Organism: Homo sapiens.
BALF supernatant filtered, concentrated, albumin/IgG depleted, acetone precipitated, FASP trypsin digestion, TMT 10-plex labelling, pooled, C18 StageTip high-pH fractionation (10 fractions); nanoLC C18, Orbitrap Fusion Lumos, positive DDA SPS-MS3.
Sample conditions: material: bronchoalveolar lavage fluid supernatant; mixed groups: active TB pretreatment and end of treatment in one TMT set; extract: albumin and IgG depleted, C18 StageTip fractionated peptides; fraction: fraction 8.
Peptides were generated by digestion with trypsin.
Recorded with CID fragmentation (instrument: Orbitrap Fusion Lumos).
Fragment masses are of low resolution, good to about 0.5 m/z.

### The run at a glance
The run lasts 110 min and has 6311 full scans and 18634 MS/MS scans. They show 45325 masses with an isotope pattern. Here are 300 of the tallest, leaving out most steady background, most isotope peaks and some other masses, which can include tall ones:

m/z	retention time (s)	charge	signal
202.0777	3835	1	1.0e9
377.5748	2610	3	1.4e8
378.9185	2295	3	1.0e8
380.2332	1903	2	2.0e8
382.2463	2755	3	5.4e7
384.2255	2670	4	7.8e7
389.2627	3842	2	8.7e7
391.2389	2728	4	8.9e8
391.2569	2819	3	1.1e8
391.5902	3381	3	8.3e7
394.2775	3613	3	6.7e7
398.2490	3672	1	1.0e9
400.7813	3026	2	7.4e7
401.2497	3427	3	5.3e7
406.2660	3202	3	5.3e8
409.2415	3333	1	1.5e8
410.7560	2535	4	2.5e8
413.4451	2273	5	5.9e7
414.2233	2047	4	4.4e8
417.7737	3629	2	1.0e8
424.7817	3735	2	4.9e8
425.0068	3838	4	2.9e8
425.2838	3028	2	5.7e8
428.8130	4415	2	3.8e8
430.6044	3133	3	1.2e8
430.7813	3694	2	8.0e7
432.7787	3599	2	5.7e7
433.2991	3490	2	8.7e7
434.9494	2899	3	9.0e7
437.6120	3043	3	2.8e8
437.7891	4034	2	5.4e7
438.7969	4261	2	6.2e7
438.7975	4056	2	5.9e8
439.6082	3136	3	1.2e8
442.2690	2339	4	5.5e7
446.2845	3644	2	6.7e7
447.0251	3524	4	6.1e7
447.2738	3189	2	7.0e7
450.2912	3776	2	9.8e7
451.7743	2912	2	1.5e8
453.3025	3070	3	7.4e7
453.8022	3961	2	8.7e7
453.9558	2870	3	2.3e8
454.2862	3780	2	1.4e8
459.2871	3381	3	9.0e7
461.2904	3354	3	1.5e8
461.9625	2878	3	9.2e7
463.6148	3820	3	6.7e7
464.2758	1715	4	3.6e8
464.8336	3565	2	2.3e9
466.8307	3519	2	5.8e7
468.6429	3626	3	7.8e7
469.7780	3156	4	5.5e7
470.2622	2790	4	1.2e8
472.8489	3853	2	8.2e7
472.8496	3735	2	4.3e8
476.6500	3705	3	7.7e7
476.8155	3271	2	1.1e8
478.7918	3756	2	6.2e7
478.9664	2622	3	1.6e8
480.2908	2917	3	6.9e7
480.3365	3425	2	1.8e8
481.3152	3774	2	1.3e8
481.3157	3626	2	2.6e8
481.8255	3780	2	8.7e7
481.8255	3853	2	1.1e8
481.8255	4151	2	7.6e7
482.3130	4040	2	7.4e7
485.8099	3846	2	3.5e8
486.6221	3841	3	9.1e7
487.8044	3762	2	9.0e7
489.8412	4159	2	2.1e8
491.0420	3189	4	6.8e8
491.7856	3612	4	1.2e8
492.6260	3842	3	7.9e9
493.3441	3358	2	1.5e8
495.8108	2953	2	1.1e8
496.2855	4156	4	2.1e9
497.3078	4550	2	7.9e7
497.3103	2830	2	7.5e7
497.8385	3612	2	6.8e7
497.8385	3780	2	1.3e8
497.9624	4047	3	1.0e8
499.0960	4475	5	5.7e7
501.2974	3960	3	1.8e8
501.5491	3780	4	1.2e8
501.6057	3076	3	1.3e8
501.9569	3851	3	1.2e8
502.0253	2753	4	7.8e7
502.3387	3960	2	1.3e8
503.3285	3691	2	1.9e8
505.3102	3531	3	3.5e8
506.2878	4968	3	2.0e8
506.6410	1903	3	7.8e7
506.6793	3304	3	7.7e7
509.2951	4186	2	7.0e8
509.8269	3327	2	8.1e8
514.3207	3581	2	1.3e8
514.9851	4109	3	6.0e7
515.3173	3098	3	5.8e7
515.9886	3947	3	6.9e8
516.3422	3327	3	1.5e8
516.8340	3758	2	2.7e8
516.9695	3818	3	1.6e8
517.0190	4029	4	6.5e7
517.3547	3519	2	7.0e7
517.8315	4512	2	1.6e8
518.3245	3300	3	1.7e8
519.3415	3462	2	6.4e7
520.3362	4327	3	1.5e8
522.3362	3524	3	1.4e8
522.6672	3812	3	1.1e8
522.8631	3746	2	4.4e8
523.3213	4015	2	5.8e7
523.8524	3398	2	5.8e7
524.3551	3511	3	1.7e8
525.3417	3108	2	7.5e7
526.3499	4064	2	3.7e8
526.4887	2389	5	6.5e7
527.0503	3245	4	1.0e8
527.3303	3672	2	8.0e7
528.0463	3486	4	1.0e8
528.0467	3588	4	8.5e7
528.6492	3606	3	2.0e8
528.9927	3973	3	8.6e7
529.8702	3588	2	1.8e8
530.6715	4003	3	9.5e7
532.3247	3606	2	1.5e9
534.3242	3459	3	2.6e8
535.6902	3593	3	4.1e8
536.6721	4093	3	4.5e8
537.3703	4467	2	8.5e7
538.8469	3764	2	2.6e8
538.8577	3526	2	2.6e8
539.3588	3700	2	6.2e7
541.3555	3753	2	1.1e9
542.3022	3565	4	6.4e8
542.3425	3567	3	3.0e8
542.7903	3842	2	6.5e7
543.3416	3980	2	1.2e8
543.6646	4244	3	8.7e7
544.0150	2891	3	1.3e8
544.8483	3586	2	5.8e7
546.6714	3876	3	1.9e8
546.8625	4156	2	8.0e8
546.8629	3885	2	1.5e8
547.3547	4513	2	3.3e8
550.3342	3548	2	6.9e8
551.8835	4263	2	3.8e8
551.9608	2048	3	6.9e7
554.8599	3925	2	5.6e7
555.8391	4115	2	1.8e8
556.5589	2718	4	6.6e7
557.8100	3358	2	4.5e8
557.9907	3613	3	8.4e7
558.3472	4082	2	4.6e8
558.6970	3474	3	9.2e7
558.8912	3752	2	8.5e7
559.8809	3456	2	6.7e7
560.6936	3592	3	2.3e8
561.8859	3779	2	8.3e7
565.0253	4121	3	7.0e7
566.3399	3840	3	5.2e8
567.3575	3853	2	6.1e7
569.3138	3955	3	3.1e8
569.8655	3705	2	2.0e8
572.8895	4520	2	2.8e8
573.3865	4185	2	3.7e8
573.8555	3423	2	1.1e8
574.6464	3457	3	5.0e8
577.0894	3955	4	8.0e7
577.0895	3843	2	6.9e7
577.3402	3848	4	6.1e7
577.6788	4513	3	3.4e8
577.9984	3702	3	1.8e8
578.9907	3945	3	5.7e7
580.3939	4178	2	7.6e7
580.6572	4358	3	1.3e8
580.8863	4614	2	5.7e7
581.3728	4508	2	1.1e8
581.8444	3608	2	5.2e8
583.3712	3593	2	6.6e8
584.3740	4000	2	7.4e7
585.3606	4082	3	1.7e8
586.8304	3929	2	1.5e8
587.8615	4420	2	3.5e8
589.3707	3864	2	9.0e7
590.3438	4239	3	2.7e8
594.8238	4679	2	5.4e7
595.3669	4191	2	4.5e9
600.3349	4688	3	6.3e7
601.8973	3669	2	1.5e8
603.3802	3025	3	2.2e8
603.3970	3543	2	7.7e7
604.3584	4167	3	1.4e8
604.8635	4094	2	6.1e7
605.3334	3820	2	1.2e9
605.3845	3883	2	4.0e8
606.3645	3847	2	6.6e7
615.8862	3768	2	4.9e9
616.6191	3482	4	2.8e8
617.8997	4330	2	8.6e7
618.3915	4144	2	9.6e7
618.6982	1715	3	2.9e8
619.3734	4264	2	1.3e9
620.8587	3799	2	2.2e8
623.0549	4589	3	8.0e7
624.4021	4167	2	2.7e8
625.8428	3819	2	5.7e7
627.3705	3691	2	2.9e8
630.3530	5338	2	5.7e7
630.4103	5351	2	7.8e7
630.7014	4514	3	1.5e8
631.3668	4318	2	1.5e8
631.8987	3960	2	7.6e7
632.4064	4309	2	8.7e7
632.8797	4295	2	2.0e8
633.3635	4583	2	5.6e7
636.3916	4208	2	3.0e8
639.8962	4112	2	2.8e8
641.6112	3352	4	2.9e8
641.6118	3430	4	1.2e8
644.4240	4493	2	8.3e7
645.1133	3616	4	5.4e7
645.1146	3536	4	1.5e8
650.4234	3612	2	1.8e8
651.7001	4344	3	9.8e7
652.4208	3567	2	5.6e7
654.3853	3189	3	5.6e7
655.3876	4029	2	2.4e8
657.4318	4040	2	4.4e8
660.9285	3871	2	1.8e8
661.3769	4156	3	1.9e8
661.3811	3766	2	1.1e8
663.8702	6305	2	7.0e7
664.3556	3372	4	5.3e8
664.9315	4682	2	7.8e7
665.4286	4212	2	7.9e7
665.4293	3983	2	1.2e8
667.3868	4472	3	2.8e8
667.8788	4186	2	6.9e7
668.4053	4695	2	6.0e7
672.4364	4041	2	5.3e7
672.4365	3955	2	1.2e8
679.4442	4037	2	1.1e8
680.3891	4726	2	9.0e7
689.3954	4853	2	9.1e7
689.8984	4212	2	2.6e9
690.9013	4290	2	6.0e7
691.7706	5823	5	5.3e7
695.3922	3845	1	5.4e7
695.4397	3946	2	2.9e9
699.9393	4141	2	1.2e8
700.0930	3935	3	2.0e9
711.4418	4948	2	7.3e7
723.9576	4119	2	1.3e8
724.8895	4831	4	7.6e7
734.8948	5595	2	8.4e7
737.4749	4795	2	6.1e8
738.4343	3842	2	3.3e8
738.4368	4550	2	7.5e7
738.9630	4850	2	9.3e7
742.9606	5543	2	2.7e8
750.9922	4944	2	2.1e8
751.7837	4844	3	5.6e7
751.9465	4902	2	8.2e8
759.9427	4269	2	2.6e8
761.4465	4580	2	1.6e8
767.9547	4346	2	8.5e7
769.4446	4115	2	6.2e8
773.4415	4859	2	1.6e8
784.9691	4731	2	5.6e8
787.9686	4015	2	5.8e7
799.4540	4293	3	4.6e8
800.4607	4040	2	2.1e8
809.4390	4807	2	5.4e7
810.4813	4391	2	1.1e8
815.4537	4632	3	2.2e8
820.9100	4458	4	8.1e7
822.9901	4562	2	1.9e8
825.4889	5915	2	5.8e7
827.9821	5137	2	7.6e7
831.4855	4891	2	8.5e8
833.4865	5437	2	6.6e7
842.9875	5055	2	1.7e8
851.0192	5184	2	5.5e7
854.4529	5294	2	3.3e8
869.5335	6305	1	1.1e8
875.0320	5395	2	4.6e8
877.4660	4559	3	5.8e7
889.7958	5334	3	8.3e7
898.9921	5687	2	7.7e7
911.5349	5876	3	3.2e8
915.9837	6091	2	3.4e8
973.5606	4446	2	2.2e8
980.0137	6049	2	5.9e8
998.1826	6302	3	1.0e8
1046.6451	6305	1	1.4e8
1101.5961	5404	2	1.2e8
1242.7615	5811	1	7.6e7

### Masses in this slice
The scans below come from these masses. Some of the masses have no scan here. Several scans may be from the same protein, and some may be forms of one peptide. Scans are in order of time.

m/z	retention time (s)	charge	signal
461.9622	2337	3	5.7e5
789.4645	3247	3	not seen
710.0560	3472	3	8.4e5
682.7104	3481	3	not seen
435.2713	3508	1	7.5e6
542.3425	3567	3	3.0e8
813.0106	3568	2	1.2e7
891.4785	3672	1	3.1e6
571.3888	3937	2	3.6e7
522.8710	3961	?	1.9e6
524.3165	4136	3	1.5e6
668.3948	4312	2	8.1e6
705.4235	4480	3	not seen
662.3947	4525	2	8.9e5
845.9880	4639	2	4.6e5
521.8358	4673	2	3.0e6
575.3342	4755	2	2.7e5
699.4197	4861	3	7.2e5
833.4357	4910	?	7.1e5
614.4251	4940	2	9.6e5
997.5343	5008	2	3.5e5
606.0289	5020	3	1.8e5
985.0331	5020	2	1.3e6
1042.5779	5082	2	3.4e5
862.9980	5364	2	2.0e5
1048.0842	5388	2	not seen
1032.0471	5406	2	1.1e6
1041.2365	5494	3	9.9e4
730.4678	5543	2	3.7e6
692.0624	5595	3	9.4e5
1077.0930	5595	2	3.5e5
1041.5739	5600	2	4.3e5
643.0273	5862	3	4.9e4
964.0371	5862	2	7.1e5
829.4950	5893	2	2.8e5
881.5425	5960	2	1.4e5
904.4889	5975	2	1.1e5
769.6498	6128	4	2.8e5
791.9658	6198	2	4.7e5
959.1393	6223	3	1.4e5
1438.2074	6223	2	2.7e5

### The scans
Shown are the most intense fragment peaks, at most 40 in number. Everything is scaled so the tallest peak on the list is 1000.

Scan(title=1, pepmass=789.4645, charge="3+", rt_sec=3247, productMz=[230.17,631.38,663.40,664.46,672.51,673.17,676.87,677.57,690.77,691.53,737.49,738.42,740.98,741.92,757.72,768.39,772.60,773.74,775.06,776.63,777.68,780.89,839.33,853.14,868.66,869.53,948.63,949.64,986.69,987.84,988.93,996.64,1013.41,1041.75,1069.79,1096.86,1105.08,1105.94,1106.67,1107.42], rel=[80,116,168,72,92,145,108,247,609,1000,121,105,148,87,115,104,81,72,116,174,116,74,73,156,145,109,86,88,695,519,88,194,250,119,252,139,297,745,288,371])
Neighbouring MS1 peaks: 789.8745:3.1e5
Annotated peaks:
y4+: 663.40
y7+: 986.69
y8++: 672.51
y9++: 740.98
y12++: 868.66
y13++: 948.63
b4+: 631.38
b9++: 690.77
y5+ or y10++: 776.63
y4+ 13C: 664.46
y7+ 13C: 987.84
Top hit: [+229.1629]-IGAC[+57.0215]PSAHK[+229.1629]PLLGTEK[+229.1629], 90%
Source protein: Prosaposin (PSAP, P07602)

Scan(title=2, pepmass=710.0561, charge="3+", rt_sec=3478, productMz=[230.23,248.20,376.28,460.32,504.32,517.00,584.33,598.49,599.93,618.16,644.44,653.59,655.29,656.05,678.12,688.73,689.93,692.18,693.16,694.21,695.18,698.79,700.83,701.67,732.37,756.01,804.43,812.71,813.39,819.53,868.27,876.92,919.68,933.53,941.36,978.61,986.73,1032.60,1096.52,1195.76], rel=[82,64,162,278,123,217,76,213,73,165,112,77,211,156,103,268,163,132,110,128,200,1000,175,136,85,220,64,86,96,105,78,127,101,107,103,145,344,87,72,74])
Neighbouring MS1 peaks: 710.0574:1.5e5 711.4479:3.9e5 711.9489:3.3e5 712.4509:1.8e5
Annotated peaks:
y1+: 376.28
y2+: 504.32
y4+: 732.37
y5+: 819.53
y6+: 933.53
y7+: 1096.52
b5++: 460.32
b6+: 1032.60
b6++: 517.00
b7+: 1195.76
b7++: 598.49
b8++: 655.29
b9++: 698.79
b10++: 756.01
b11++: 813.39
b12++: 876.92
b3-H2O+: 644.44
Top hit: [+229.1629]-RYLQEIYNSNNQK[+229.1629], 99%
Source protein: Fibrinogen gamma chain (FGG, P02679)

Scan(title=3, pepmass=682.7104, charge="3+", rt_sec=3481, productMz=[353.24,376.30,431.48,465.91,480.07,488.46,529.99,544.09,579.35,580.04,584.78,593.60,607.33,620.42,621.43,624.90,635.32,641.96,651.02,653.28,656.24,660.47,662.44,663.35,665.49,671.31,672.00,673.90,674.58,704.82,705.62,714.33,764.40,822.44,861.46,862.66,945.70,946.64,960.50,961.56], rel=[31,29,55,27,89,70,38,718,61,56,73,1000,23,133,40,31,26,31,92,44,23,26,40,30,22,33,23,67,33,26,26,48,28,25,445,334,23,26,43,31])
Annotated peaks:
y1+: 376.30
y3+: 620.42
y6+: 861.46
y7+: 960.50
b7++: 480.07
b9++: 593.60
b8++ or b3+: 544.09
y3+ 13C: 621.43
y7+ 13C: 961.56
Top hit: [+229.1629]-NVTYGGHQVPGSPFK[+229.1629], 99%
Source protein: Filamin-A (FLNA, P21333)

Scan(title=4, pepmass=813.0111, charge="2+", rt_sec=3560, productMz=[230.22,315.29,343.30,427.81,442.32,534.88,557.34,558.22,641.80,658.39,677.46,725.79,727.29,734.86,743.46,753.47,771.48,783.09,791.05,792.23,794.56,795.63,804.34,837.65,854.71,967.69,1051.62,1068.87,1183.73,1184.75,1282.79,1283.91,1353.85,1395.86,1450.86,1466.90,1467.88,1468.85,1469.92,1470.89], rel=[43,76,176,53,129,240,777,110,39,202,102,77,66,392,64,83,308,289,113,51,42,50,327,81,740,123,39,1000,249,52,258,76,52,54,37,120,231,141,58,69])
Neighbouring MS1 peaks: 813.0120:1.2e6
Annotated peaks:
y5+: 854.71
y5++: 427.81
y6+: 967.69
y7+: 1068.87
y7++: 534.88
y8+: 1183.73
y9+: 1282.79
y9++: 641.80
b1+: 343.30
b2+: 442.32
b3+: 557.34
b4+: 658.39
b5+: 771.48
b8+: 1353.85
b8++: 677.46
b9+: 1450.86
y7-NH3+: 1051.62
b5-H2O+: 753.47
a1+: 315.29
a5+: 743.46
precursor-H2O++: 804.34
b3+ 13C: 558.22
y8+ 13C: 1184.75
y9+ 13C: 1283.91
Top hit: [+229.1629]-LVDTLPQK[+229.1629]PR, 99%
Source protein: Uteroglobin (SCGB1A1, P11684)

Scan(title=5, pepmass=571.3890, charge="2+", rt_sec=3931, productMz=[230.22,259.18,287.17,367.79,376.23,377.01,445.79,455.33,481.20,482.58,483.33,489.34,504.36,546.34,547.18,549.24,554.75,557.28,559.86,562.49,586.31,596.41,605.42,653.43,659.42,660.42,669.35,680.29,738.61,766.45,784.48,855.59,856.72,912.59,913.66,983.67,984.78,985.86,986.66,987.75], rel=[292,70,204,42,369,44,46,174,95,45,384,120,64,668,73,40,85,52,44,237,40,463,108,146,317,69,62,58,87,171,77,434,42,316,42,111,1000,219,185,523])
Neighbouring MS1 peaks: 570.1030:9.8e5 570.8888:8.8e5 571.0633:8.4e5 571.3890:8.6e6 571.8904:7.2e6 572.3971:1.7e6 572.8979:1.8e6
Annotated peaks:
y1+: 376.23
y2+: 489.34
y3+: 546.34
y4+: 659.42
y6+: 855.59
b1+: 287.17
b3+: 483.33
b4+: 596.41
b5+: 653.43
b6+: 766.45
a1+: 259.18
a3+: 455.33
precursor-H2O++: 562.49
y3+ 13C: 547.18
y4+ 13C: 660.42
y6+ 13C: 856.72
Top hit: [+229.1629]-GPVLGLK[+229.1629], 98%
Source protein: Prosaposin (PSAP, P07602)

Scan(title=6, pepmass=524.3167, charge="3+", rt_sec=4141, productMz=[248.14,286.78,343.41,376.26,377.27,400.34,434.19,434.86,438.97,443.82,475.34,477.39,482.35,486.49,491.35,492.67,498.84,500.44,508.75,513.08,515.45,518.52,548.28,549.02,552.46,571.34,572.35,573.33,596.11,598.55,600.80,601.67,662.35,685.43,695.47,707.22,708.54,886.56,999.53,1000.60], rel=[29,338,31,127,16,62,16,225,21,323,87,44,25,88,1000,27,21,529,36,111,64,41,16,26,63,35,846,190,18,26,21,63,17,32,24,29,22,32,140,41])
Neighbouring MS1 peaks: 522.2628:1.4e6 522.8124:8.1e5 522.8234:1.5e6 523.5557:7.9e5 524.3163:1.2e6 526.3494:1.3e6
Annotated peaks:
y1+: 376.26
y6+: 886.56
y6++: 443.82
y7+: 999.53
y7++: 500.44
b3+: 572.35
b3++: 286.78
b4+: 685.43
b5++: 400.34
b9++: 598.55
y6-H2O++: 434.86
y7-H2O++: 491.35
y1+ 13C: 377.27
b3+ 13C: 573.33
y7+ 13C: 1000.60
Top hit: [+229.1629]-GWVINPLGEK[+229.1629], 50%; or [+229.1629]-IYHDQLVPK[+229.1629], 10%
Source protein: Anion exchange protein 2 (SLC4A2, P04920), if the peptide is right

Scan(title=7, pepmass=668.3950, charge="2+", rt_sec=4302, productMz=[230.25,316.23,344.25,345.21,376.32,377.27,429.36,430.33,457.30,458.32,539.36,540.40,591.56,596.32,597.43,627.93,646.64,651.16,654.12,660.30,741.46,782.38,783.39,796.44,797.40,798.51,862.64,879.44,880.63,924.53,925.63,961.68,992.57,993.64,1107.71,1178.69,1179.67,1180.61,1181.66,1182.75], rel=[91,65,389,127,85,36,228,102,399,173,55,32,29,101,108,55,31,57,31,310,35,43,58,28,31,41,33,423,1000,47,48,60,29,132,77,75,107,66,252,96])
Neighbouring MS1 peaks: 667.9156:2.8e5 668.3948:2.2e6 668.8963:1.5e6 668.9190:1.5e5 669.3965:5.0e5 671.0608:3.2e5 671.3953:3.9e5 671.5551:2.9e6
Annotated peaks:
y1+: 376.32
y2+: 539.36
y3+: 596.32
y4+: 782.38
y5+: 879.44
y6+: 992.57
b1+: 344.25
b2+: 457.30
b5+: 797.40
a1+: 316.23
a2+: 429.36
precursor-NH3++: 660.30
Top hit: [+229.1629]-NLPWGYK[+229.1629], 99%
Source protein: Alpha-2-HS-glycoprotein (AHSG, P02765)

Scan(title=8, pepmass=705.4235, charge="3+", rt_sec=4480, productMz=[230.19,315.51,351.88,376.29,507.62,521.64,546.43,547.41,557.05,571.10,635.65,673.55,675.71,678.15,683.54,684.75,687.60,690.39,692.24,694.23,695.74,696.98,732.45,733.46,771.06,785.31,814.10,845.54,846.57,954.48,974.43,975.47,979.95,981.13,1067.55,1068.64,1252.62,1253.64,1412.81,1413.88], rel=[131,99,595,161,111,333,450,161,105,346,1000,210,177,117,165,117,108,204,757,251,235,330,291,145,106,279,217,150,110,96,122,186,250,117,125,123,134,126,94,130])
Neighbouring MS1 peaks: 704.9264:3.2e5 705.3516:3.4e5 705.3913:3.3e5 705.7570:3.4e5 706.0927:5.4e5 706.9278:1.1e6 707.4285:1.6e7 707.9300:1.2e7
Annotated peaks:
y1+: 376.29
y3+: 546.43
y4+: 732.45
y5+: 845.54
y6+: 974.43
y10+: 1412.81
b2++: 351.88
b5++: 521.64
b6++: 571.10
b7++: 635.65
b8++: 692.24
b9++: 785.31
y3+ 13C: 547.41
y4+ 13C: 733.46
Top hit: [+229.1629]-K[+229.1629]DPNQVELWGLK[+229.1629], 99%
Source protein: Kunitz-type protease inhibitor 1 (SPINT1, O43278)

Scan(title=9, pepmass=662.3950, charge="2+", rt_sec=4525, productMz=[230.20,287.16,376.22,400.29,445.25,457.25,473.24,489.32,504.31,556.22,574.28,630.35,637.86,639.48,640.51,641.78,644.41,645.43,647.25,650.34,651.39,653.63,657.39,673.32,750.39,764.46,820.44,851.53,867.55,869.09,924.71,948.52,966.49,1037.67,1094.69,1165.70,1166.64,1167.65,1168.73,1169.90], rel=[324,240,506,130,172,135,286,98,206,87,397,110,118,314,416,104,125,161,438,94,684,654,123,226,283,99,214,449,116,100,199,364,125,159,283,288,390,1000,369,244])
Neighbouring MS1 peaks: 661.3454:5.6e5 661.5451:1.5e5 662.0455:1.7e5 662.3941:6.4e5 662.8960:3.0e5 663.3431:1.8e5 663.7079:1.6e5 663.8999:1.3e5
Annotated peaks:
y1+: 376.22
y2+: 504.31
y3+: 651.39
y4+: 750.39
y5+: 851.53
y6+: 1037.67
b1+: 287.16
b2+: 473.24
b3+: 574.28
b4+: 673.32
b5+: 820.44
b6+: 948.52
b3-H2O+: 556.22
a2+: 445.25
precursor-H2O++: 653.63
Top hit: [+229.1629]-GWTVFQK[+229.1629], 99%
Source protein: Fibrinogen gamma chain (FGG, P02679)

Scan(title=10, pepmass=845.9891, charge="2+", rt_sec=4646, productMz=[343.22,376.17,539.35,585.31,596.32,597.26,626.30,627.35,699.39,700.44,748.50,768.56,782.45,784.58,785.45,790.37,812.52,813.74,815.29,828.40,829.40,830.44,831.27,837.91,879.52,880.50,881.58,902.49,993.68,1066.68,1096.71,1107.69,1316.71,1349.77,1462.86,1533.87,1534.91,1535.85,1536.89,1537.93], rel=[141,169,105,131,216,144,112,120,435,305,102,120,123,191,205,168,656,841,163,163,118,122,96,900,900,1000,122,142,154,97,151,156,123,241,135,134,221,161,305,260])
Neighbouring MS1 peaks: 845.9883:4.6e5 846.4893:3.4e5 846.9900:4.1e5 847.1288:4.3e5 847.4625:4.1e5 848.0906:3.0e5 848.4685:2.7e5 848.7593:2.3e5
Against scan 7, the neutral mass is about 355.19 Da heavier. Recurring here: scan 7's y1+, y2+, y3+, y4+ and y5+. Shifted by that mass: that scan's b1+ to 699.39 (b4+ here), b2+ to 812.52 (b5+ here).
Annotated peaks:
y1+: 376.17
y2+: 539.35
y3+: 596.32
y4+: 782.45
y5+: 879.52
b1+: 343.22
b3+: 585.31
b4+: 699.39
b5+: 812.52
precursor-NH3++: 837.91
Top hit: [+229.1629]-INQNLPWGYK[+229.1629], 99%
Source protein: Alpha-2-HS-glycoprotein (AHSG, P02765)

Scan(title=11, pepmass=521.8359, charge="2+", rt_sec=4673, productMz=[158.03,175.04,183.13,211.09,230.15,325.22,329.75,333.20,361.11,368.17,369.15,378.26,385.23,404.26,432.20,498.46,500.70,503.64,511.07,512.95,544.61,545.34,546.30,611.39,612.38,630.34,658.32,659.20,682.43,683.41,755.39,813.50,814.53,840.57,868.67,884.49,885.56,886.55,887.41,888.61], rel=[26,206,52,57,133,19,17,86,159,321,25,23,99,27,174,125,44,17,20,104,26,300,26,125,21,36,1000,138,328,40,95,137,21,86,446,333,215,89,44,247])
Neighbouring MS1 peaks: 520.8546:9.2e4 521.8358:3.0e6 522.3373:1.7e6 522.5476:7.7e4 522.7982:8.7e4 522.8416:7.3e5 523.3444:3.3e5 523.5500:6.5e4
Annotated peaks:
y1+: 175.04
y3+: 385.23
y4+: 498.46
y5+: 611.39
y6+: 682.43
b1+: 361.11
b2+: 432.20
b3+: 545.34
b4+: 658.32
b5+: 755.39
b6+: 868.67
y1-NH3+: 158.03
y3-NH3+: 368.17
a1+: 333.20
a2+: 404.26
a4+: 630.34
precursor-H2O++: 512.95
y3-NH3+ 13C: 369.15
b3+ 13C: 546.30
y5+ 13C: 612.38
b4+ 13C: 659.20
y6+ 13C: 683.41
Top hit: [+229.1629]-MALLPIR, 99%
Source protein: Actin-related protein 2/3 complex subunit 3 (ARPC3, O15145)

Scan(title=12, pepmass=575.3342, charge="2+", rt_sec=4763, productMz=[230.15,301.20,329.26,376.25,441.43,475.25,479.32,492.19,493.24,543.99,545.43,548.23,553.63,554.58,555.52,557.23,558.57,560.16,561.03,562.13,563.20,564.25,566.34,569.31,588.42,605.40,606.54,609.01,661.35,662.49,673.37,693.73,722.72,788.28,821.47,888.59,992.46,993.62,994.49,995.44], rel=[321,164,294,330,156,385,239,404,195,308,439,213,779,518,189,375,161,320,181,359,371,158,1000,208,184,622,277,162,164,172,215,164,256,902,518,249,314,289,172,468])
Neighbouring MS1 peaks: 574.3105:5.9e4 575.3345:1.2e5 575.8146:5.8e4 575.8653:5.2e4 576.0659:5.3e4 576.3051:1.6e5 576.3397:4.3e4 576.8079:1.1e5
Annotated peaks:
y4+: 545.43
y6+: 821.47
b1+: 329.26
b2+: 492.19
b3+: 605.40
b5+: 888.59
b3-NH3+: 588.42
a1+: 301.20
precursor-H2O++: 566.34
b3+ 13C: 606.54
Top hit: [+229.1629]-VYLPWSR, 85%
Source protein: Complement factor H-related protein 4 (CFHR4, Q92496)

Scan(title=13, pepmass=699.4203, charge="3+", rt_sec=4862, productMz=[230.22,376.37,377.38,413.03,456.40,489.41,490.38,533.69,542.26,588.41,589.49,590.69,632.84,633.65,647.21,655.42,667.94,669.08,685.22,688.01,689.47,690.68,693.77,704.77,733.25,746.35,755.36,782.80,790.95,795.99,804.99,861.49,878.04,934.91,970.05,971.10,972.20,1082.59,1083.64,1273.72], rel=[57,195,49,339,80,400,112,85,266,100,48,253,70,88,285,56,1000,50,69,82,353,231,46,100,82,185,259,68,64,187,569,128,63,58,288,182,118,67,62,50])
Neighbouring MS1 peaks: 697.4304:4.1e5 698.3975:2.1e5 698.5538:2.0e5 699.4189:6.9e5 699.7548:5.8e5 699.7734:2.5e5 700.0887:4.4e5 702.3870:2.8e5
Annotated peaks:
y1+: 376.37
y2+: 489.41
y3+: 588.41
y4+: 689.47
b2+: 456.40
b5++: 413.03
b8+: 1082.59
b9++: 590.69
b10++: 647.21
b11++: 704.77
b12++: 755.36
b14++: 861.49
b12-H2O++ or b12-NH3++: 746.35
precursor-H2O+++: 693.77
y1+ 13C: 377.38
y2+ 13C: 490.38
y3+ 13C: 589.49
Top hit: [+229.1629]-IIRPDSGNPLDTVLK[+229.1629], 99%
Source protein: Nicotinamide phosphoribosyltransferase (NAMPT, P43490)

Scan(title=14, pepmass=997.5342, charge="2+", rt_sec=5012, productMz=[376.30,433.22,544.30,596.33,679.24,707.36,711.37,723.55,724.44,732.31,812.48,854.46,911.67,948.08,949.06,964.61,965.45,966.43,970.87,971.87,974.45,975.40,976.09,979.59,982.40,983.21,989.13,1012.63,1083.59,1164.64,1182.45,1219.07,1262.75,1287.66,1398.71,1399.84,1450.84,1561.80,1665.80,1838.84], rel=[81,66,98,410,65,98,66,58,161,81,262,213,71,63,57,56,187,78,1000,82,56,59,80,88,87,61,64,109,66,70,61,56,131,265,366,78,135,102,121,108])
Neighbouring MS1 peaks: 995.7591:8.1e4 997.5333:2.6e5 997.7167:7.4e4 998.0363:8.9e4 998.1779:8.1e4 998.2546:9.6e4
Annotated peaks:
y1+: 376.30
y2+: 433.22
y3+: 596.33
y4+: 711.37
y5+: 812.48
y6+: 911.67
y7+: 1012.63
y9+: 1287.66
y10+: 1450.84
y12+: 1665.80
b3+: 544.30
b4+: 707.36
b5+: 854.46
b6+: 982.40
b7+: 1083.59
b10+: 1398.71
b11+: 1561.80
b6-H2O+: 964.61
b6-NH3+: 965.45
b8-H2O+: 1164.64
b6-NH3+ 13C: 966.43
b6+ 13C: 983.21
b10+ 13C: 1399.84
Top hit: [+229.1629]-VSQYFQTVTDYGK[+229.1629], 99%
Source protein: Apolipoprotein A-II (APOA2, P02652)

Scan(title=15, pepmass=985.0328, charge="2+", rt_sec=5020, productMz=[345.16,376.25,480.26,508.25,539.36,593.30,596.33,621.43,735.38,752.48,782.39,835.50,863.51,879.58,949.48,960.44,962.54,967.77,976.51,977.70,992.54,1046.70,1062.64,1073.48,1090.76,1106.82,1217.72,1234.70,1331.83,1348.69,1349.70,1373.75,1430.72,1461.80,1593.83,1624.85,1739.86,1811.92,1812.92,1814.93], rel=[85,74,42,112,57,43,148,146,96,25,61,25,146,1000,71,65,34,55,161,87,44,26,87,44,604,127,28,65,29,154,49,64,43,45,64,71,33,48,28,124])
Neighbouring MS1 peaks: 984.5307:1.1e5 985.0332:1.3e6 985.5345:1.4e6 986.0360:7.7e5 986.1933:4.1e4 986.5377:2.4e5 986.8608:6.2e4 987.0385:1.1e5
Relative to scan 10, the neutral mass is about 278.09 Da heavier. The peaks in common include that scan's y1+, y2+, y3+, y4+ and y5+. Shifted by that mass: that scan's b1+ to 621.43 (b3+ here), b3+ to 863.51 (b5+ here), b5+ to 1090.76 (b7+ here).
Annotated peaks:
y1+: 376.25
y2+: 539.36
y3+: 596.33
y4+: 782.39
y5+: 879.58
y6+: 992.54
y7+: 1106.82
y8+: 1234.70
y9+: 1348.69
y10+: 1461.80
y11+: 1624.85
b1+: 345.16
b2+: 508.25
b3+: 621.43
b4+: 735.38
b5+: 863.51
b7+: 1090.76
b9+: 1373.75
b10+: 1430.72
b11+: 1593.83
y8-NH3+: 1217.72
y9-NH3+: 1331.83
b6-NH3+: 960.44
b7-NH3+: 1073.48
a2+: 480.26
a3+: 593.30
a5+: 835.50
a6+: 949.48
a7+: 1062.64
y9+ 13C: 1349.70
Top hit: [+229.1629]-DYINQNLPWGYK[+229.1629], 99%
Source protein: Alpha-2-HS-glycoprotein (AHSG, P02765)

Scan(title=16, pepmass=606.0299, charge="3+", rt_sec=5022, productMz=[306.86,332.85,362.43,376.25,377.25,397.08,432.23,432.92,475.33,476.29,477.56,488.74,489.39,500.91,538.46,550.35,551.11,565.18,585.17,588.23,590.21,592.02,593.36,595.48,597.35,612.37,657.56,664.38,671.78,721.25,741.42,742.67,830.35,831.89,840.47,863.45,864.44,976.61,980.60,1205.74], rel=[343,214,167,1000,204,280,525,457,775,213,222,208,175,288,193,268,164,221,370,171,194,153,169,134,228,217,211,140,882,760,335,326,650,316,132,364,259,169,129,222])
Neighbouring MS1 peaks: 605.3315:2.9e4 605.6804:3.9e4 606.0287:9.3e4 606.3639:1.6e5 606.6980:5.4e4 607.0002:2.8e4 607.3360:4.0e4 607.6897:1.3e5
Annotated peaks:
y1+: 376.25
y2+: 475.33
y3+: 612.37
y3++: 306.86
y4+: 741.42
y5+: 840.47
y6++: 477.56
y11+++: 500.91
b3+: 565.18
b4+: 664.38
b4++: 332.85
b6+: 863.45
b6++: 432.23
b7+: 976.61
b7++: 488.74
b8++: 538.46
b10++: 671.78
b11++: 721.25
y1+ 13C: 377.25
y2+ 13C: 476.29
b6+ 13C: 864.44
Top hit: [+229.1629]-STFVQALVEHVK[+229.1629], 99%
Source protein: Prosaposin (PSAP, P07602)

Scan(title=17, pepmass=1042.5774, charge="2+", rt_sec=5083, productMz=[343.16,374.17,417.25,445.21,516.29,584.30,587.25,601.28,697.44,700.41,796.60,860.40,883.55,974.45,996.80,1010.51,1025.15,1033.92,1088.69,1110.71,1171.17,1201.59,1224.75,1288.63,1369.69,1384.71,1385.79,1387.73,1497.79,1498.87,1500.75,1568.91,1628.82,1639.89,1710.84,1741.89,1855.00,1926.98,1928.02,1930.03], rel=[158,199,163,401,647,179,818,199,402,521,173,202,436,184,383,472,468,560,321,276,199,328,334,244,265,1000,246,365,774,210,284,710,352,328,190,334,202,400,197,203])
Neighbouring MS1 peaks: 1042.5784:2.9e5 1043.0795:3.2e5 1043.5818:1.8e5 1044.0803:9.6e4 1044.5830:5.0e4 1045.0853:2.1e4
Annotated peaks:
y3+: 343.16
y5+: 584.30
y6+: 697.44
y7+: 796.60
y8+: 883.55
y9+: 996.80
y10+: 1110.71
y11+: 1224.75
y12+: 1384.71
y13+: 1497.79
y14+: 1568.91
y15+: 1639.89
y16+: 1710.84
b2+: 374.17
b3+: 445.21
b4+: 516.29
b5+: 587.25
b6+: 700.41
b7+: 860.40
b8+: 974.45
b10+: 1201.59
b11+: 1288.63
b12+: 1387.73
b13+: 1500.75
b14+: 1628.82
b15+: 1741.89
b12-H2O+: 1369.69
a3+: 417.25
precursor-H2O++: 1033.92
y12+ 13C: 1385.79
y13+ 13C: 1498.87
Top hit: [+229.1629]-GSAAALC[+57.0215]NNLSVLQLPAR, 99%
Source protein: WD repeat-containing protein 54 (WDR54, Q9H977)

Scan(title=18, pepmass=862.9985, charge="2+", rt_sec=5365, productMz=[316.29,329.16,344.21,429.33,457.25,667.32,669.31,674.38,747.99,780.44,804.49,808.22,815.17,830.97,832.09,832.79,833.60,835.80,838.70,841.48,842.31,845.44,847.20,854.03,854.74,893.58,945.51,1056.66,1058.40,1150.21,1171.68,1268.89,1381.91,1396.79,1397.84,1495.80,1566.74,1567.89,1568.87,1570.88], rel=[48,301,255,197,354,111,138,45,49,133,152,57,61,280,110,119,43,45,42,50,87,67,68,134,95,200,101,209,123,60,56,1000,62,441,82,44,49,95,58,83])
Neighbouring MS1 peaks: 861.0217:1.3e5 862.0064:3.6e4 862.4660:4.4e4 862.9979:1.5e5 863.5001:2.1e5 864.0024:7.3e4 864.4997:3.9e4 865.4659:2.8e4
Annotated peaks:
y3+: 329.16
y6+: 669.31
y8+: 945.51
y9+: 1058.40
y10+: 1171.68
y11+: 1268.89
y12+: 1381.91
b1+: 344.21
b2+: 457.25
b4+: 667.32
b5+: 780.44
b6+: 893.58
b7+: 1056.66
b10+: 1396.79
a1+: 316.29
a2+: 429.33
precursor-H2O++: 854.03
precursor-NH3++: 854.74
b10+ 13C: 1397.84
Top hit: [+229.1629]-NIPLLLYPQDGPR, 99%
Source protein: Prosaposin (PSAP, P07602)

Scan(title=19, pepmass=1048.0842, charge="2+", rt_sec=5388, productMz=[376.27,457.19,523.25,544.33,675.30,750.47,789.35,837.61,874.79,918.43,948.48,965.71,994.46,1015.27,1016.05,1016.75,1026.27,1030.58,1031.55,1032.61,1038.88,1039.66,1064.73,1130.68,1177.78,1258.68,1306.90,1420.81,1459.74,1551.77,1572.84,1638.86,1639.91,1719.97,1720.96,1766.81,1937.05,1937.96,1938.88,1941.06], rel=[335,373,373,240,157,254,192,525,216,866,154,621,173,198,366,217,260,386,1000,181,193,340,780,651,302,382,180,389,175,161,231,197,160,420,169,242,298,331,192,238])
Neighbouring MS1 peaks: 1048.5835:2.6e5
Annotated peaks:
y1+: 376.27
y2+: 523.25
y4+: 750.47
y5+: 837.61
y6+: 965.71
y7+: 1064.73
y8+: 1177.78
y9+: 1306.90
y10+: 1420.81
y11+: 1551.77
y12+: 1638.86
y13+: 1766.81
b2+: 457.19
b3+: 544.33
b4+: 675.30
b5+: 789.35
b6+: 918.43
b7+: 1031.55
b8+: 1130.68
b9+: 1258.68
b11+: 1459.74
b12+: 1572.84
b13+: 1719.97
y6-NH3+: 948.48
precursor-H2O++: 1038.88
b7+ 13C: 1032.61
y12+ 13C: 1639.91
b13+ 13C: 1720.96
Top hit: [+229.1629]-VQSMNEIVQSNLFK[+229.1629], 99%
Source protein: Dedicator of cytokinesis protein 2 (DOCK2, Q92608)

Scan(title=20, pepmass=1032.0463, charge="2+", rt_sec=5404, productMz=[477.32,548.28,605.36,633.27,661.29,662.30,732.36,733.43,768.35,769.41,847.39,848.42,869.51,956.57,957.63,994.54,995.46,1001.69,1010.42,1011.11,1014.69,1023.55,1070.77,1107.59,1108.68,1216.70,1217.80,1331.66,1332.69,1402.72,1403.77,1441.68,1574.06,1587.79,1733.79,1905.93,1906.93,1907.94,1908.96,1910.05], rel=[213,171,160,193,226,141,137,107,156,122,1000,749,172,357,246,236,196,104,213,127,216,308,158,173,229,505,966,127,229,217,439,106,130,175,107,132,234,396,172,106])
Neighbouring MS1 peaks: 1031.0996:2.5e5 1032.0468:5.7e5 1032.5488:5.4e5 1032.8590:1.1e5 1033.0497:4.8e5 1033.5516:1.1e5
Annotated peaks:
y2+: 477.32
y3+: 605.36
y4+: 768.35
y5+: 869.51
y6+: 956.57
y8+: 1216.70
y9+: 1331.66
y10+: 1402.72
b3+: 548.28
b4+: 661.29
b5+: 732.36
b6+: 847.39
b7+: 994.54
b8+: 1107.59
y6+ 13C: 957.63
Top hit: [+229.1629]-TC[+57.0215]GIADFLSTYQTK[+229.1629], 99%
Source protein: Fibrinogen gamma chain (FGG, P02679)

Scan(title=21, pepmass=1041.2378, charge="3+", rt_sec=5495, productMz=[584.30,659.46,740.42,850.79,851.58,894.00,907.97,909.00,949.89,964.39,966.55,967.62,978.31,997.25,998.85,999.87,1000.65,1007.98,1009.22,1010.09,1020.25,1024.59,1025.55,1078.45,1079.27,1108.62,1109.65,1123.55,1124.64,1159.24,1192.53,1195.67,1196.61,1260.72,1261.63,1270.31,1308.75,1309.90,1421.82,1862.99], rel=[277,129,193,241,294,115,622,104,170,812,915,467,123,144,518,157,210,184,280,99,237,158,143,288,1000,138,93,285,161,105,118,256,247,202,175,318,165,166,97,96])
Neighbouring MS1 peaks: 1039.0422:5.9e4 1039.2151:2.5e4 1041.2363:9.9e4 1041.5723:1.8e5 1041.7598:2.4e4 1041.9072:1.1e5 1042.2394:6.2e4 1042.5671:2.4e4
Annotated peaks:
y5+: 584.30
y7+: 740.42
y9+: 966.55
y11+: 1108.62
y12+: 1195.67
y13+: 1308.75
y14+: 1421.82
b7+: 1024.59
b8+: 1123.55
b9+: 1260.72
b10++: 659.46
b14++: 850.79
b15++: 907.97
b16++: 964.39
b17++: 1007.98
b19++: 1078.45
y18-H2O++: 894.00
b17-H2O++: 998.85
y9+ 13C: 967.62
y11+ 13C: 1109.65
b8+ 13C: 1124.64
b9+ 13C: 1261.63
Top hit: [+229.1629]-NLTYFGVVHGPSAQLLSAAPEGVPLAQR, 90%
Source protein: WD repeat-containing protein 54 (WDR54, Q9H977)

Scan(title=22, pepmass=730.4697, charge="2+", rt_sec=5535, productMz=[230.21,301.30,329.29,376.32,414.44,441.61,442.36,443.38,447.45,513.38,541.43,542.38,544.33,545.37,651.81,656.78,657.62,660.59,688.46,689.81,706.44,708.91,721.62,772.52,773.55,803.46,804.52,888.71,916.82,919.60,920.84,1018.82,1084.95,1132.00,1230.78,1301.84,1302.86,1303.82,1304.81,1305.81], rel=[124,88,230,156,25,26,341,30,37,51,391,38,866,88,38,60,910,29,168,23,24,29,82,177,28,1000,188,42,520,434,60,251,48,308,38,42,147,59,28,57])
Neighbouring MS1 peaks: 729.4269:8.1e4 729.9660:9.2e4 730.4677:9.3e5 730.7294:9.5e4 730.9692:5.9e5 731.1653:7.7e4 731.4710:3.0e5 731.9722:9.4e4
Annotated peaks:
y1+: 376.32
y2+: 447.45
y3+: 544.33
y4+: 657.62
y5+: 772.52
y6+: 919.60
y7+: 1018.82
y8+: 1132.00
b1+: 329.29
b2+: 442.36
b3+: 541.43
b4+: 688.46
b5+: 803.46
b6+: 916.82
b8+: 1084.95
a1+: 301.30
a2+: 414.44
a3+: 513.38
a4+: 660.59
a6+: 888.71
precursor-H2O++: 721.62
b2+ 13C: 443.38
b3+ 13C: 542.38
y3+ 13C: 545.37
y5+ 13C: 773.55
b5+ 13C: 804.52
Top hit: [+229.1629]-VLVFDIPAK[+229.1629], 99%
Source protein: WD repeat-containing protein 54 (WDR54, Q9H977)

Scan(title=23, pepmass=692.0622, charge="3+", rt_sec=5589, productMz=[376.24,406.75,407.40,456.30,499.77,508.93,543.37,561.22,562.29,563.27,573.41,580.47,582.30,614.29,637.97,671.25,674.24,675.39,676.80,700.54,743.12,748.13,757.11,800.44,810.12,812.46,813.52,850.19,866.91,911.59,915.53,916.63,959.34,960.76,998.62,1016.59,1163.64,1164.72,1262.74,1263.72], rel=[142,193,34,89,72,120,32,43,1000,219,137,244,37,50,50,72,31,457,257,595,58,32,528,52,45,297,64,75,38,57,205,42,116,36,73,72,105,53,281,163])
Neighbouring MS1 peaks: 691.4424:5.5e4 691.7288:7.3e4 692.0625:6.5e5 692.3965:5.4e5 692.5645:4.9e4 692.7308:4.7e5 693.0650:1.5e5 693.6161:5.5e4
Annotated peaks:
y1+: 376.24
y2+: 562.29
y3+: 675.39
y4+: 812.46
y4++: 406.75
y5+: 911.59
y7++: 580.47
y8++: 637.97
y12++: 810.12
y13++: 866.91
b2+: 456.30
b3+: 543.37
b4+: 614.29
b5+: 671.25
b6+: 800.44
b7+: 915.53
b8+: 1016.59
b8++: 508.93
b9+: 1163.64
b9++: 582.30
b10+: 1262.74
b11++: 700.54
b12++: 757.11
b13++: 850.19
b8-H2O++: 499.77
b9-H2O++: 573.41
y2+ 13C: 563.27
y4+ 13C: 813.52
b7+ 13C: 916.63
b9+ 13C: 1164.72
b10+ 13C: 1263.72
Top hit: [+229.1629]-LLSAGEDTFVHIWK[+229.1629], 99%
Source protein: WD repeat-containing protein 54 (WDR54, Q9H977)

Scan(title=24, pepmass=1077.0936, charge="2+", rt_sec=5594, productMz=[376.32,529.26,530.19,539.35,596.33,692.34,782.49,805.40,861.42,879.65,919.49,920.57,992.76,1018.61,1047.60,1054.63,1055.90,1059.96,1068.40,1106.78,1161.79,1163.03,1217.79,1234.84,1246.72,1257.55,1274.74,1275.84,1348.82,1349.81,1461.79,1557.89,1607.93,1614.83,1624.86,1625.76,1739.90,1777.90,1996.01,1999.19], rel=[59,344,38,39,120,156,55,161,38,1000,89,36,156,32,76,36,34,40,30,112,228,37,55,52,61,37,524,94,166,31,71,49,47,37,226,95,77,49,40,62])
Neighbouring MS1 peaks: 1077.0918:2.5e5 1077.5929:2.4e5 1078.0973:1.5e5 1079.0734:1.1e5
Relative to scan 15, the neutral mass is about 184.12 Da heavier. The peaks in common include scan 15's y4+, y5+, y6+, y7+, y8+, y9+, y10+ and y11+. Shifted by that mass: scan 15's b1+ to 529.26 (b3+ here), b2+ to 692.34 (b4+ here), b3+ to 805.40 (b5+ here), b4+ to 919.49 (b6+ here), b5+ to 1047.60 (b7+ here).
Annotated peaks:
y1+: 376.32
y2+: 539.35
y3+: 596.33
y4+: 782.49
y5+: 879.65
y6+: 992.76
y7+: 1106.78
y8+: 1234.84
y9+: 1348.82
y10+: 1461.79
y11+: 1624.86
y12+: 1739.90
b3+: 529.26
b4+: 692.34
b5+: 805.40
b6+: 919.49
b7+: 1047.60
b8+: 1161.79
b9+: 1274.74
b11+: 1557.89
b12+: 1614.83
b13+: 1777.90
y8-NH3+: 1217.79
y11-NH3+: 1607.93
b9-NH3+: 1257.55
a9+: 1246.72
precursor-H2O++: 1068.40
b3+ 13C: 530.19
b6+ 13C: 920.57
b9+ 13C: 1275.84
y9+ 13C: 1349.81
y11+ 13C: 1625.76
Top hit: [+229.1629]-AIDYINQNLPWGYK[+229.1629], 99%
Source protein: Alpha-2-HS-glycoprotein (AHSG, P02765)

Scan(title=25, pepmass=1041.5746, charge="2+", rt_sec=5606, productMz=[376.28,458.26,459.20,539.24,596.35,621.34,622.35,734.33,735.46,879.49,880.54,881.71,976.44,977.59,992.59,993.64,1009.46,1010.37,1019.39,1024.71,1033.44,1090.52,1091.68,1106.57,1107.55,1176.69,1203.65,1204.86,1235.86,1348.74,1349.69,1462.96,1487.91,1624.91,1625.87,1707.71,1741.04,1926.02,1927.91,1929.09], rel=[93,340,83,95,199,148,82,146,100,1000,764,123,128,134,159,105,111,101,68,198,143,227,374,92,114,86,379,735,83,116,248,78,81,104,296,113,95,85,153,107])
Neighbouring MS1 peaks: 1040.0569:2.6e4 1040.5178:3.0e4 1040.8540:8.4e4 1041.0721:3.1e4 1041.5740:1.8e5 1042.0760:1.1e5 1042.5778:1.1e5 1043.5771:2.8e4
Relative to scan 24, this peptide measures about 71.04 Da lighter. The peaks in common include scan 24's y1+, y2+, y3+, y5+, y6+, y7+, y9+ and y11+. Shifted by that mass: scan 24's b3+ to 458.26 (b2+ here), b4+ to 621.34 (b3+ here), b5+ to 734.33 (b4+ here), b7+ to 976.44 (b6+ here), b8+ to 1090.52 (b7+ here).
Annotated peaks:
y1+: 376.28
y2+: 539.24
y3+: 596.35
y5+: 879.49
y6+: 992.59
y7+: 1106.57
y9+: 1348.74
y11+: 1624.91
b2+: 458.26
b3+: 621.34
b4+: 734.33
b6+: 976.44
b7+: 1090.52
b8+: 1203.65
b2+ 13C: 459.20
y6+ 13C: 993.64
Top hit: [+229.1629]-IDYINQNLPWGYK[+229.1629], 99%
Source protein: Alpha-2-HS-glycoprotein (AHSG, P02765)

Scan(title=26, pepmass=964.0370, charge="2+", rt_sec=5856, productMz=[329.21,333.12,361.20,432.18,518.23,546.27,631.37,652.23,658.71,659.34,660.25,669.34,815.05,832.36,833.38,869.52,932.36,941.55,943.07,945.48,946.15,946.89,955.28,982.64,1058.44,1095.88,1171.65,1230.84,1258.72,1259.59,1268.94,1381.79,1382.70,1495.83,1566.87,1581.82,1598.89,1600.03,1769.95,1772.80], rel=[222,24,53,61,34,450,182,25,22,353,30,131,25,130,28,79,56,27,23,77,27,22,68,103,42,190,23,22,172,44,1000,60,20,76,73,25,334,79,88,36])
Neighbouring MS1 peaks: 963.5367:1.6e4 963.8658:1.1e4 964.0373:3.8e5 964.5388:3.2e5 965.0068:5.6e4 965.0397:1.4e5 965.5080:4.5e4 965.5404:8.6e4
Against scan 18, this peptide measures about 202.08 Da heavier. Recurring here: scan 18's y3+, y6+, y8+, y9+, y10+, y11+ and y12+. Shifted by that mass: scan 18's b1+ to 546.27 (b3+ here), b2+ to 659.34 (b4+ here), b4+ to 869.52 (b6+ here), b5+ to 982.64 (b7+ here), b6+ to 1095.88 (b8+ here).
Annotated peaks:
y3+: 329.21
y6+: 669.34
y7+: 832.36
y8+: 945.48
y9+: 1058.44
y10+: 1171.65
y11+: 1268.94
y12+: 1381.79
y13+: 1495.83
y14+: 1566.87
b1+: 361.20
b2+: 432.18
b3+: 546.27
b4+: 659.34
b6+: 869.52
b7+: 982.64
b8+: 1095.88
b9+: 1258.72
b12+: 1598.89
y6-NH3+: 652.23
b12-NH3+: 1581.82
a1+: 333.12
a3+: 518.23
a4+: 631.37
a9+: 1230.84
precursor-H2O++: 955.28
b4+ 13C: 660.25
y7+ 13C: 833.38
b9+ 13C: 1259.59
y12+ 13C: 1382.70
b12+ 13C: 1600.03
Top hit: [+229.1629]-MANIPLLLYPQDGPR, 99%
Source protein: Prosaposin (PSAP, P07602)

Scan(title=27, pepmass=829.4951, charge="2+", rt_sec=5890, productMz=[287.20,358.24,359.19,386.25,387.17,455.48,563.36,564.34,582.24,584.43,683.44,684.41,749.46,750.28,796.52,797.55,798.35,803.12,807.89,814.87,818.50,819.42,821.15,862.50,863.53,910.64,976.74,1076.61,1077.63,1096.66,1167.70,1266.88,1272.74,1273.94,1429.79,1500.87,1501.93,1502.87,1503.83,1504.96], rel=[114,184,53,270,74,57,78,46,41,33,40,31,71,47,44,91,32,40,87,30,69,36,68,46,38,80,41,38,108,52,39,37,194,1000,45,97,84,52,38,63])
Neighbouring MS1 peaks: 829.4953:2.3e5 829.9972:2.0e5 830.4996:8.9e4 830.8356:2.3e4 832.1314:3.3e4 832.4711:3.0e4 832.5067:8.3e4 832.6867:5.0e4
Annotated peaks:
y5+: 563.36
y7+: 749.46
y8+: 862.50
y10+: 1076.61
y12+: 1272.74
b1+: 287.20
b2+: 386.25
b5+: 683.44
b6+: 796.52
b9-H2O+: 1077.63
a2+: 358.24
a3+: 455.48
b2+ 13C: 387.17
Top hit: [+229.1629]-GVPVTLIGEAVFAR, 99%
Source protein: 6-phosphogluconate dehydrogenase, decarboxylating (PGD, P52209)

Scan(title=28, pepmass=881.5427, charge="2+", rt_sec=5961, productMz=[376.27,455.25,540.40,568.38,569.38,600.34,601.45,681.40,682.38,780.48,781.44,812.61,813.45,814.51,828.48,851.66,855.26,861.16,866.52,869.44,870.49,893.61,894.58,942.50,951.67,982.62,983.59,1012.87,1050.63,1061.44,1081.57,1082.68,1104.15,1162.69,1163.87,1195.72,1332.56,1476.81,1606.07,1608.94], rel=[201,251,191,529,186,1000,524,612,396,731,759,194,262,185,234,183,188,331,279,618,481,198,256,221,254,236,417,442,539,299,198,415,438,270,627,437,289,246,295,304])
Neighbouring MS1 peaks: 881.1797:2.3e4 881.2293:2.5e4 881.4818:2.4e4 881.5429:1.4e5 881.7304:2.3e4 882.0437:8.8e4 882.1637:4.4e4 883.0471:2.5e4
Annotated peaks:
y5+: 600.34
y7+: 812.61
y8+: 869.44
y9+: 982.62
y10+: 1081.57
b3+: 455.25
b4+: 568.38
b5+: 681.40
b6+: 780.48
b7+: 893.61
b10+: 1162.69
a4+: 540.40
b4+ 13C: 569.38
y5+ 13C: 601.45
Top hit: [+229.1629]-GPALLVLGPDAIQLR, 99%
Source protein: Docking protein 3 (DOK3, Q7L591)

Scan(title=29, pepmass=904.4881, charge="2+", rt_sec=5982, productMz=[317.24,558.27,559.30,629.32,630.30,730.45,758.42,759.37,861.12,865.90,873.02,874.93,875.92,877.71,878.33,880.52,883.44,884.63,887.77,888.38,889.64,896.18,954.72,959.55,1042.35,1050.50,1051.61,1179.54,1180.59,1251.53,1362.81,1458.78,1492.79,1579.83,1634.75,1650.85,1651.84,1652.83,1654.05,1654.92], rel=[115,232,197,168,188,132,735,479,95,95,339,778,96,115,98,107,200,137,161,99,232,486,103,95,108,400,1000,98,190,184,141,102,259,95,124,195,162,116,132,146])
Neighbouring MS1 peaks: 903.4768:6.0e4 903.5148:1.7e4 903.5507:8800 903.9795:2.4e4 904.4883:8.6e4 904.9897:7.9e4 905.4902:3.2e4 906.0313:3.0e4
Annotated peaks:
y9+: 1050.50
y10+: 1179.54
b1+: 317.24
b3+: 558.27
b4+: 629.32
b5+: 758.42
a5+: 730.45
Top hit: [+229.1629]-SLQAEPWFFGAIGR, 90%
Source protein: Tyrosine-protein kinase FRK (FRK, P42685)

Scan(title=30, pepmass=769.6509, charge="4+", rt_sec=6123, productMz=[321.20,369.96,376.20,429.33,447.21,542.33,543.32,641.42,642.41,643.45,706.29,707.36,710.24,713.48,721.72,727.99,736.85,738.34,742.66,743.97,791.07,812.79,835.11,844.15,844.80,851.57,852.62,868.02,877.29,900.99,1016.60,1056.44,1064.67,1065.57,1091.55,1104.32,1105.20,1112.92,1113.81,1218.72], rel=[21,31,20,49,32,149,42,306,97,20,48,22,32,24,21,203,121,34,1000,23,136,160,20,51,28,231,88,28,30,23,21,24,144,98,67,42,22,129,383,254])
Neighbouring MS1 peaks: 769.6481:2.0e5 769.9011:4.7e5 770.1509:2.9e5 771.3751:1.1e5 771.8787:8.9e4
Annotated peaks:
y1+: 376.20
y2+: 447.21
y4+: 706.29
y12++: 791.07
y17++: 1064.67
y18++: 1112.92
b3+: 542.33
b4+: 641.42
b5+: 738.34
b6+: 851.57
b3+ 13C: 543.32
b4+ 13C: 642.41
b6+ 13C: 852.62
Top hit: [+229.1629]-AQLVPLPPSTYVEFTVSGTDC[+57.0215]VAK[+229.1629] plus a calcium ion in place of two protons (+37.947 Da), site not determined, 40%
Source protein: Alpha-2-HS-glycoprotein (AHSG, P02765), if the peptide is right

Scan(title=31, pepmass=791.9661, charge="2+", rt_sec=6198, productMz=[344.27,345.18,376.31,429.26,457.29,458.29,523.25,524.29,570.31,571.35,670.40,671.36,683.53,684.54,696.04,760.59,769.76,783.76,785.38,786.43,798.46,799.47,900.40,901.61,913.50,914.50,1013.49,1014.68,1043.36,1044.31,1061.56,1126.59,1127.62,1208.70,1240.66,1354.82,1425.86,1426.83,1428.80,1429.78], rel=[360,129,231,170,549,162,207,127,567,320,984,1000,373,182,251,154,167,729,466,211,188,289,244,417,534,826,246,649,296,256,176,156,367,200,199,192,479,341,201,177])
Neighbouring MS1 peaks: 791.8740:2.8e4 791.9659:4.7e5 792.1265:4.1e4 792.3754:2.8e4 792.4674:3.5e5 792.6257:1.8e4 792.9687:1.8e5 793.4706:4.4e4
Annotated peaks:
y1+: 376.31
y2+: 523.25
y3+: 670.40
y4+: 785.38
y5+: 900.40
y6+: 1013.49
y7+: 1126.59
b1+: 344.27
b2+: 457.29
b3+: 570.31
b4+: 683.53
b5+: 798.46
b6+: 913.50
a2+: 429.26
precursor-NH3++: 783.76
b2+ 13C: 458.29
b4+ 13C: 684.54
y4+ 13C: 786.43
Top hit: [+229.1629]-NLLLDDFFK[+229.1629], 99%
Source protein: 6-phosphogluconate dehydrogenase, decarboxylating (PGD, P52209)

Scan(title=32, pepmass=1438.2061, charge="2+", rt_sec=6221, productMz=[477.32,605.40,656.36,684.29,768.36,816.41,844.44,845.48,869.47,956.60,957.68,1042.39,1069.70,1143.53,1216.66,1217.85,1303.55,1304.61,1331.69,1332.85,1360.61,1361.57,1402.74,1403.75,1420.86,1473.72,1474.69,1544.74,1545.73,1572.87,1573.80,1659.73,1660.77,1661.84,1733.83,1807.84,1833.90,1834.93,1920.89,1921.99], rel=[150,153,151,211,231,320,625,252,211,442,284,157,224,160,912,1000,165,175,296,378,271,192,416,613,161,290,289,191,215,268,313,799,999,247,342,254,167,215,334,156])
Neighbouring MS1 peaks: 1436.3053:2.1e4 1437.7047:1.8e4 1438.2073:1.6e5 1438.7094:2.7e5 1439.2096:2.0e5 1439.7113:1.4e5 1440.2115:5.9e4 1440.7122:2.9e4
Compared with scan 20, this peptide measures about 812.32 Da heavier. Recurring here: scan 20's y2+, y3+, y4+, y5+, y6+, y8+, y9+ and y10+. Moved by the same mass: scan 20's b3+ to 1360.61 (b10+ here), b4+ to 1473.72 (b11+ here), b5+ to 1544.74 (b12+ here), b6+ to 1659.73 (b13+ here).
Annotated peaks:
y2+: 477.32
y3+: 605.40
y4+: 768.36
y5+: 869.47
y6+: 956.60
y7+: 1069.70
y8+: 1216.66
y9+: 1331.69
y10+: 1402.74
y12+: 1572.87
y14+: 1833.90
b4+: 684.29
b5+: 844.44
b7+: 1042.39
b8+: 1143.53
b9+: 1303.55
b10+: 1360.61
b11+: 1473.72
b12+: 1544.74
b13+: 1659.73
a4+: 656.36
a5+: 816.41
b5+ 13C: 845.48
y6+ 13C: 957.68
b10+ 13C: 1361.57
b11+ 13C: 1474.69
b12+ 13C: 1545.73
y12+ 13C: 1573.80
b13+ 13C: 1660.77
y14+ 13C: 1834.93
Top hit: [+229.1629]-FGSYC[+57.0215]PTTC[+57.0215]GIADFLSTYQTK[+229.1629], 99%
Source protein: Fibrinogen gamma chain (FGG, P02679)

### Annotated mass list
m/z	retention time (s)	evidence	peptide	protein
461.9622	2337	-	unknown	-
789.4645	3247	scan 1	[+229.1629]-IGAC[+57.0215]PSAHK[+229.1629]PLLGTEK[+229.1629]	PSAP
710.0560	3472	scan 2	[+229.1629]-RYLQEIYNSNNQK[+229.1629]	FGG
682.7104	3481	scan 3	[+229.1629]-NVTYGGHQVPGSPFK[+229.1629]	FLNA
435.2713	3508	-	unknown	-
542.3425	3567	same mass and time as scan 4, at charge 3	[+229.1629]-LVDTLPQK[+229.1629]PR	SCGB1A1
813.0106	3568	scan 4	[+229.1629]-LVDTLPQK[+229.1629]PR	SCGB1A1
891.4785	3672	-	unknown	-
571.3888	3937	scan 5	[+229.1629]-GPVLGLK[+229.1629]	PSAP
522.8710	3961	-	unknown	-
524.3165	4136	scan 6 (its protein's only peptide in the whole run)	[+229.1629]-GWVINPLGEK[+229.1629] (uncertain)	SLC4A2, if the peptide is right (rests on one peptide)
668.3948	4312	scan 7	[+229.1629]-NLPWGYK[+229.1629]	AHSG
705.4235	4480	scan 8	[+229.1629]-K[+229.1629]DPNQVELWGLK[+229.1629]	SPINT1
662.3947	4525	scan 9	[+229.1629]-GWTVFQK[+229.1629]	FGG
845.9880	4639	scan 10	[+229.1629]-INQNLPWGYK[+229.1629]	AHSG
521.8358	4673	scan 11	[+229.1629]-MALLPIR	ARPC3
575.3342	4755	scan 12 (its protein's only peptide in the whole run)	[+229.1629]-VYLPWSR	CFHR4 (rests on one peptide)
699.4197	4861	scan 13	[+229.1629]-IIRPDSGNPLDTVLK[+229.1629]	NAMPT
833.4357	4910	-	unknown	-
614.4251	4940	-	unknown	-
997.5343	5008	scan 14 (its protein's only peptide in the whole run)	[+229.1629]-VSQYFQTVTDYGK[+229.1629]	APOA2 (rests on one peptide)
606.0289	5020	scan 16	[+229.1629]-STFVQALVEHVK[+229.1629]	PSAP
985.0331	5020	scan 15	[+229.1629]-DYINQNLPWGYK[+229.1629]	AHSG
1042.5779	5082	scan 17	[+229.1629]-GSAAALC[+57.0215]NNLSVLQLPAR	WDR54
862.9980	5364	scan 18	[+229.1629]-NIPLLLYPQDGPR	PSAP
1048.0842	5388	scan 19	[+229.1629]-VQSMNEIVQSNLFK[+229.1629]	DOCK2
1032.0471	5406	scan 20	[+229.1629]-TC[+57.0215]GIADFLSTYQTK[+229.1629]	FGG
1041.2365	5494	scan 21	[+229.1629]-NLTYFGVVHGPSAQLLSAAPEGVPLAQR	WDR54
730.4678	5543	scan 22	[+229.1629]-VLVFDIPAK[+229.1629]	WDR54
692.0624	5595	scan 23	[+229.1629]-LLSAGEDTFVHIWK[+229.1629]	WDR54
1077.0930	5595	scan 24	[+229.1629]-AIDYINQNLPWGYK[+229.1629]	AHSG
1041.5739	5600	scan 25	[+229.1629]-IDYINQNLPWGYK[+229.1629]	AHSG
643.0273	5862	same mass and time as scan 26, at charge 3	[+229.1629]-MANIPLLLYPQDGPR	PSAP
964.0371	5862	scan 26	[+229.1629]-MANIPLLLYPQDGPR	PSAP
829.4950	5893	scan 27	[+229.1629]-GVPVTLIGEAVFAR	PGD
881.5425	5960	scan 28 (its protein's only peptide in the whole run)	[+229.1629]-GPALLVLGPDAIQLR	DOK3 (rests on one peptide)
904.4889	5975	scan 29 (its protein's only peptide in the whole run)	[+229.1629]-SLQAEPWFFGAIGR	FRK (rests on one peptide)
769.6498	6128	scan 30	[+229.1629]-AQLVPLPPSTYVEFTVSGTDC[+57.0215]VAK[+229.1629] and a calcium ion in place of two protons (+37.947 Da), position not fixed by the fragments (only a guess)	AHSG, if the peptide is right
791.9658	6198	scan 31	[+229.1629]-NLLLDDFFK[+229.1629]	PGD
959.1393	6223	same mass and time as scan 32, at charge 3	[+229.1629]-FGSYC[+57.0215]PTTC[+57.0215]GIADFLSTYQTK[+229.1629]	FGG
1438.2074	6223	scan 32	[+229.1629]-FGSYC[+57.0215]PTTC[+57.0215]GIADFLSTYQTK[+229.1629]	FGG

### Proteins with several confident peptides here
- Scans 1, 5, 16, 18 and 26: 5 peptides of Prosaposin (PSAP, P07602). These scans cover residues 17-23, 172-186, 216-227 and 479-494 of its 524 residues.
- Scans 2, 9, 20 and 32: 4 peptides of Fibrinogen gamma chain (FGG, P02679). These scans cover residues 41-61, 134-146 and 216-222 of its 453 residues.
- Scans 7, 10, 15, 24 and 25: 5 peptides of Alpha-2-HS-glycoprotein (AHSG, P02765). These scans cover residues 44-57 of its 367 residues. Scan 30 may belong here too.
- Scans 17, 21, 22 and 23: 4 peptides of WD repeat-containing protein 54 (WDR54, Q9H977). These scans cover residues 12-57, 142-150 and 267-280 of its 334 residues.
- Scans 27 and 31: 2 peptides of 6-phosphogluconate dehydrogenase, decarboxylating (PGD, P52209). These scans cover residues 275-288 and 388-396 of its 483 residues.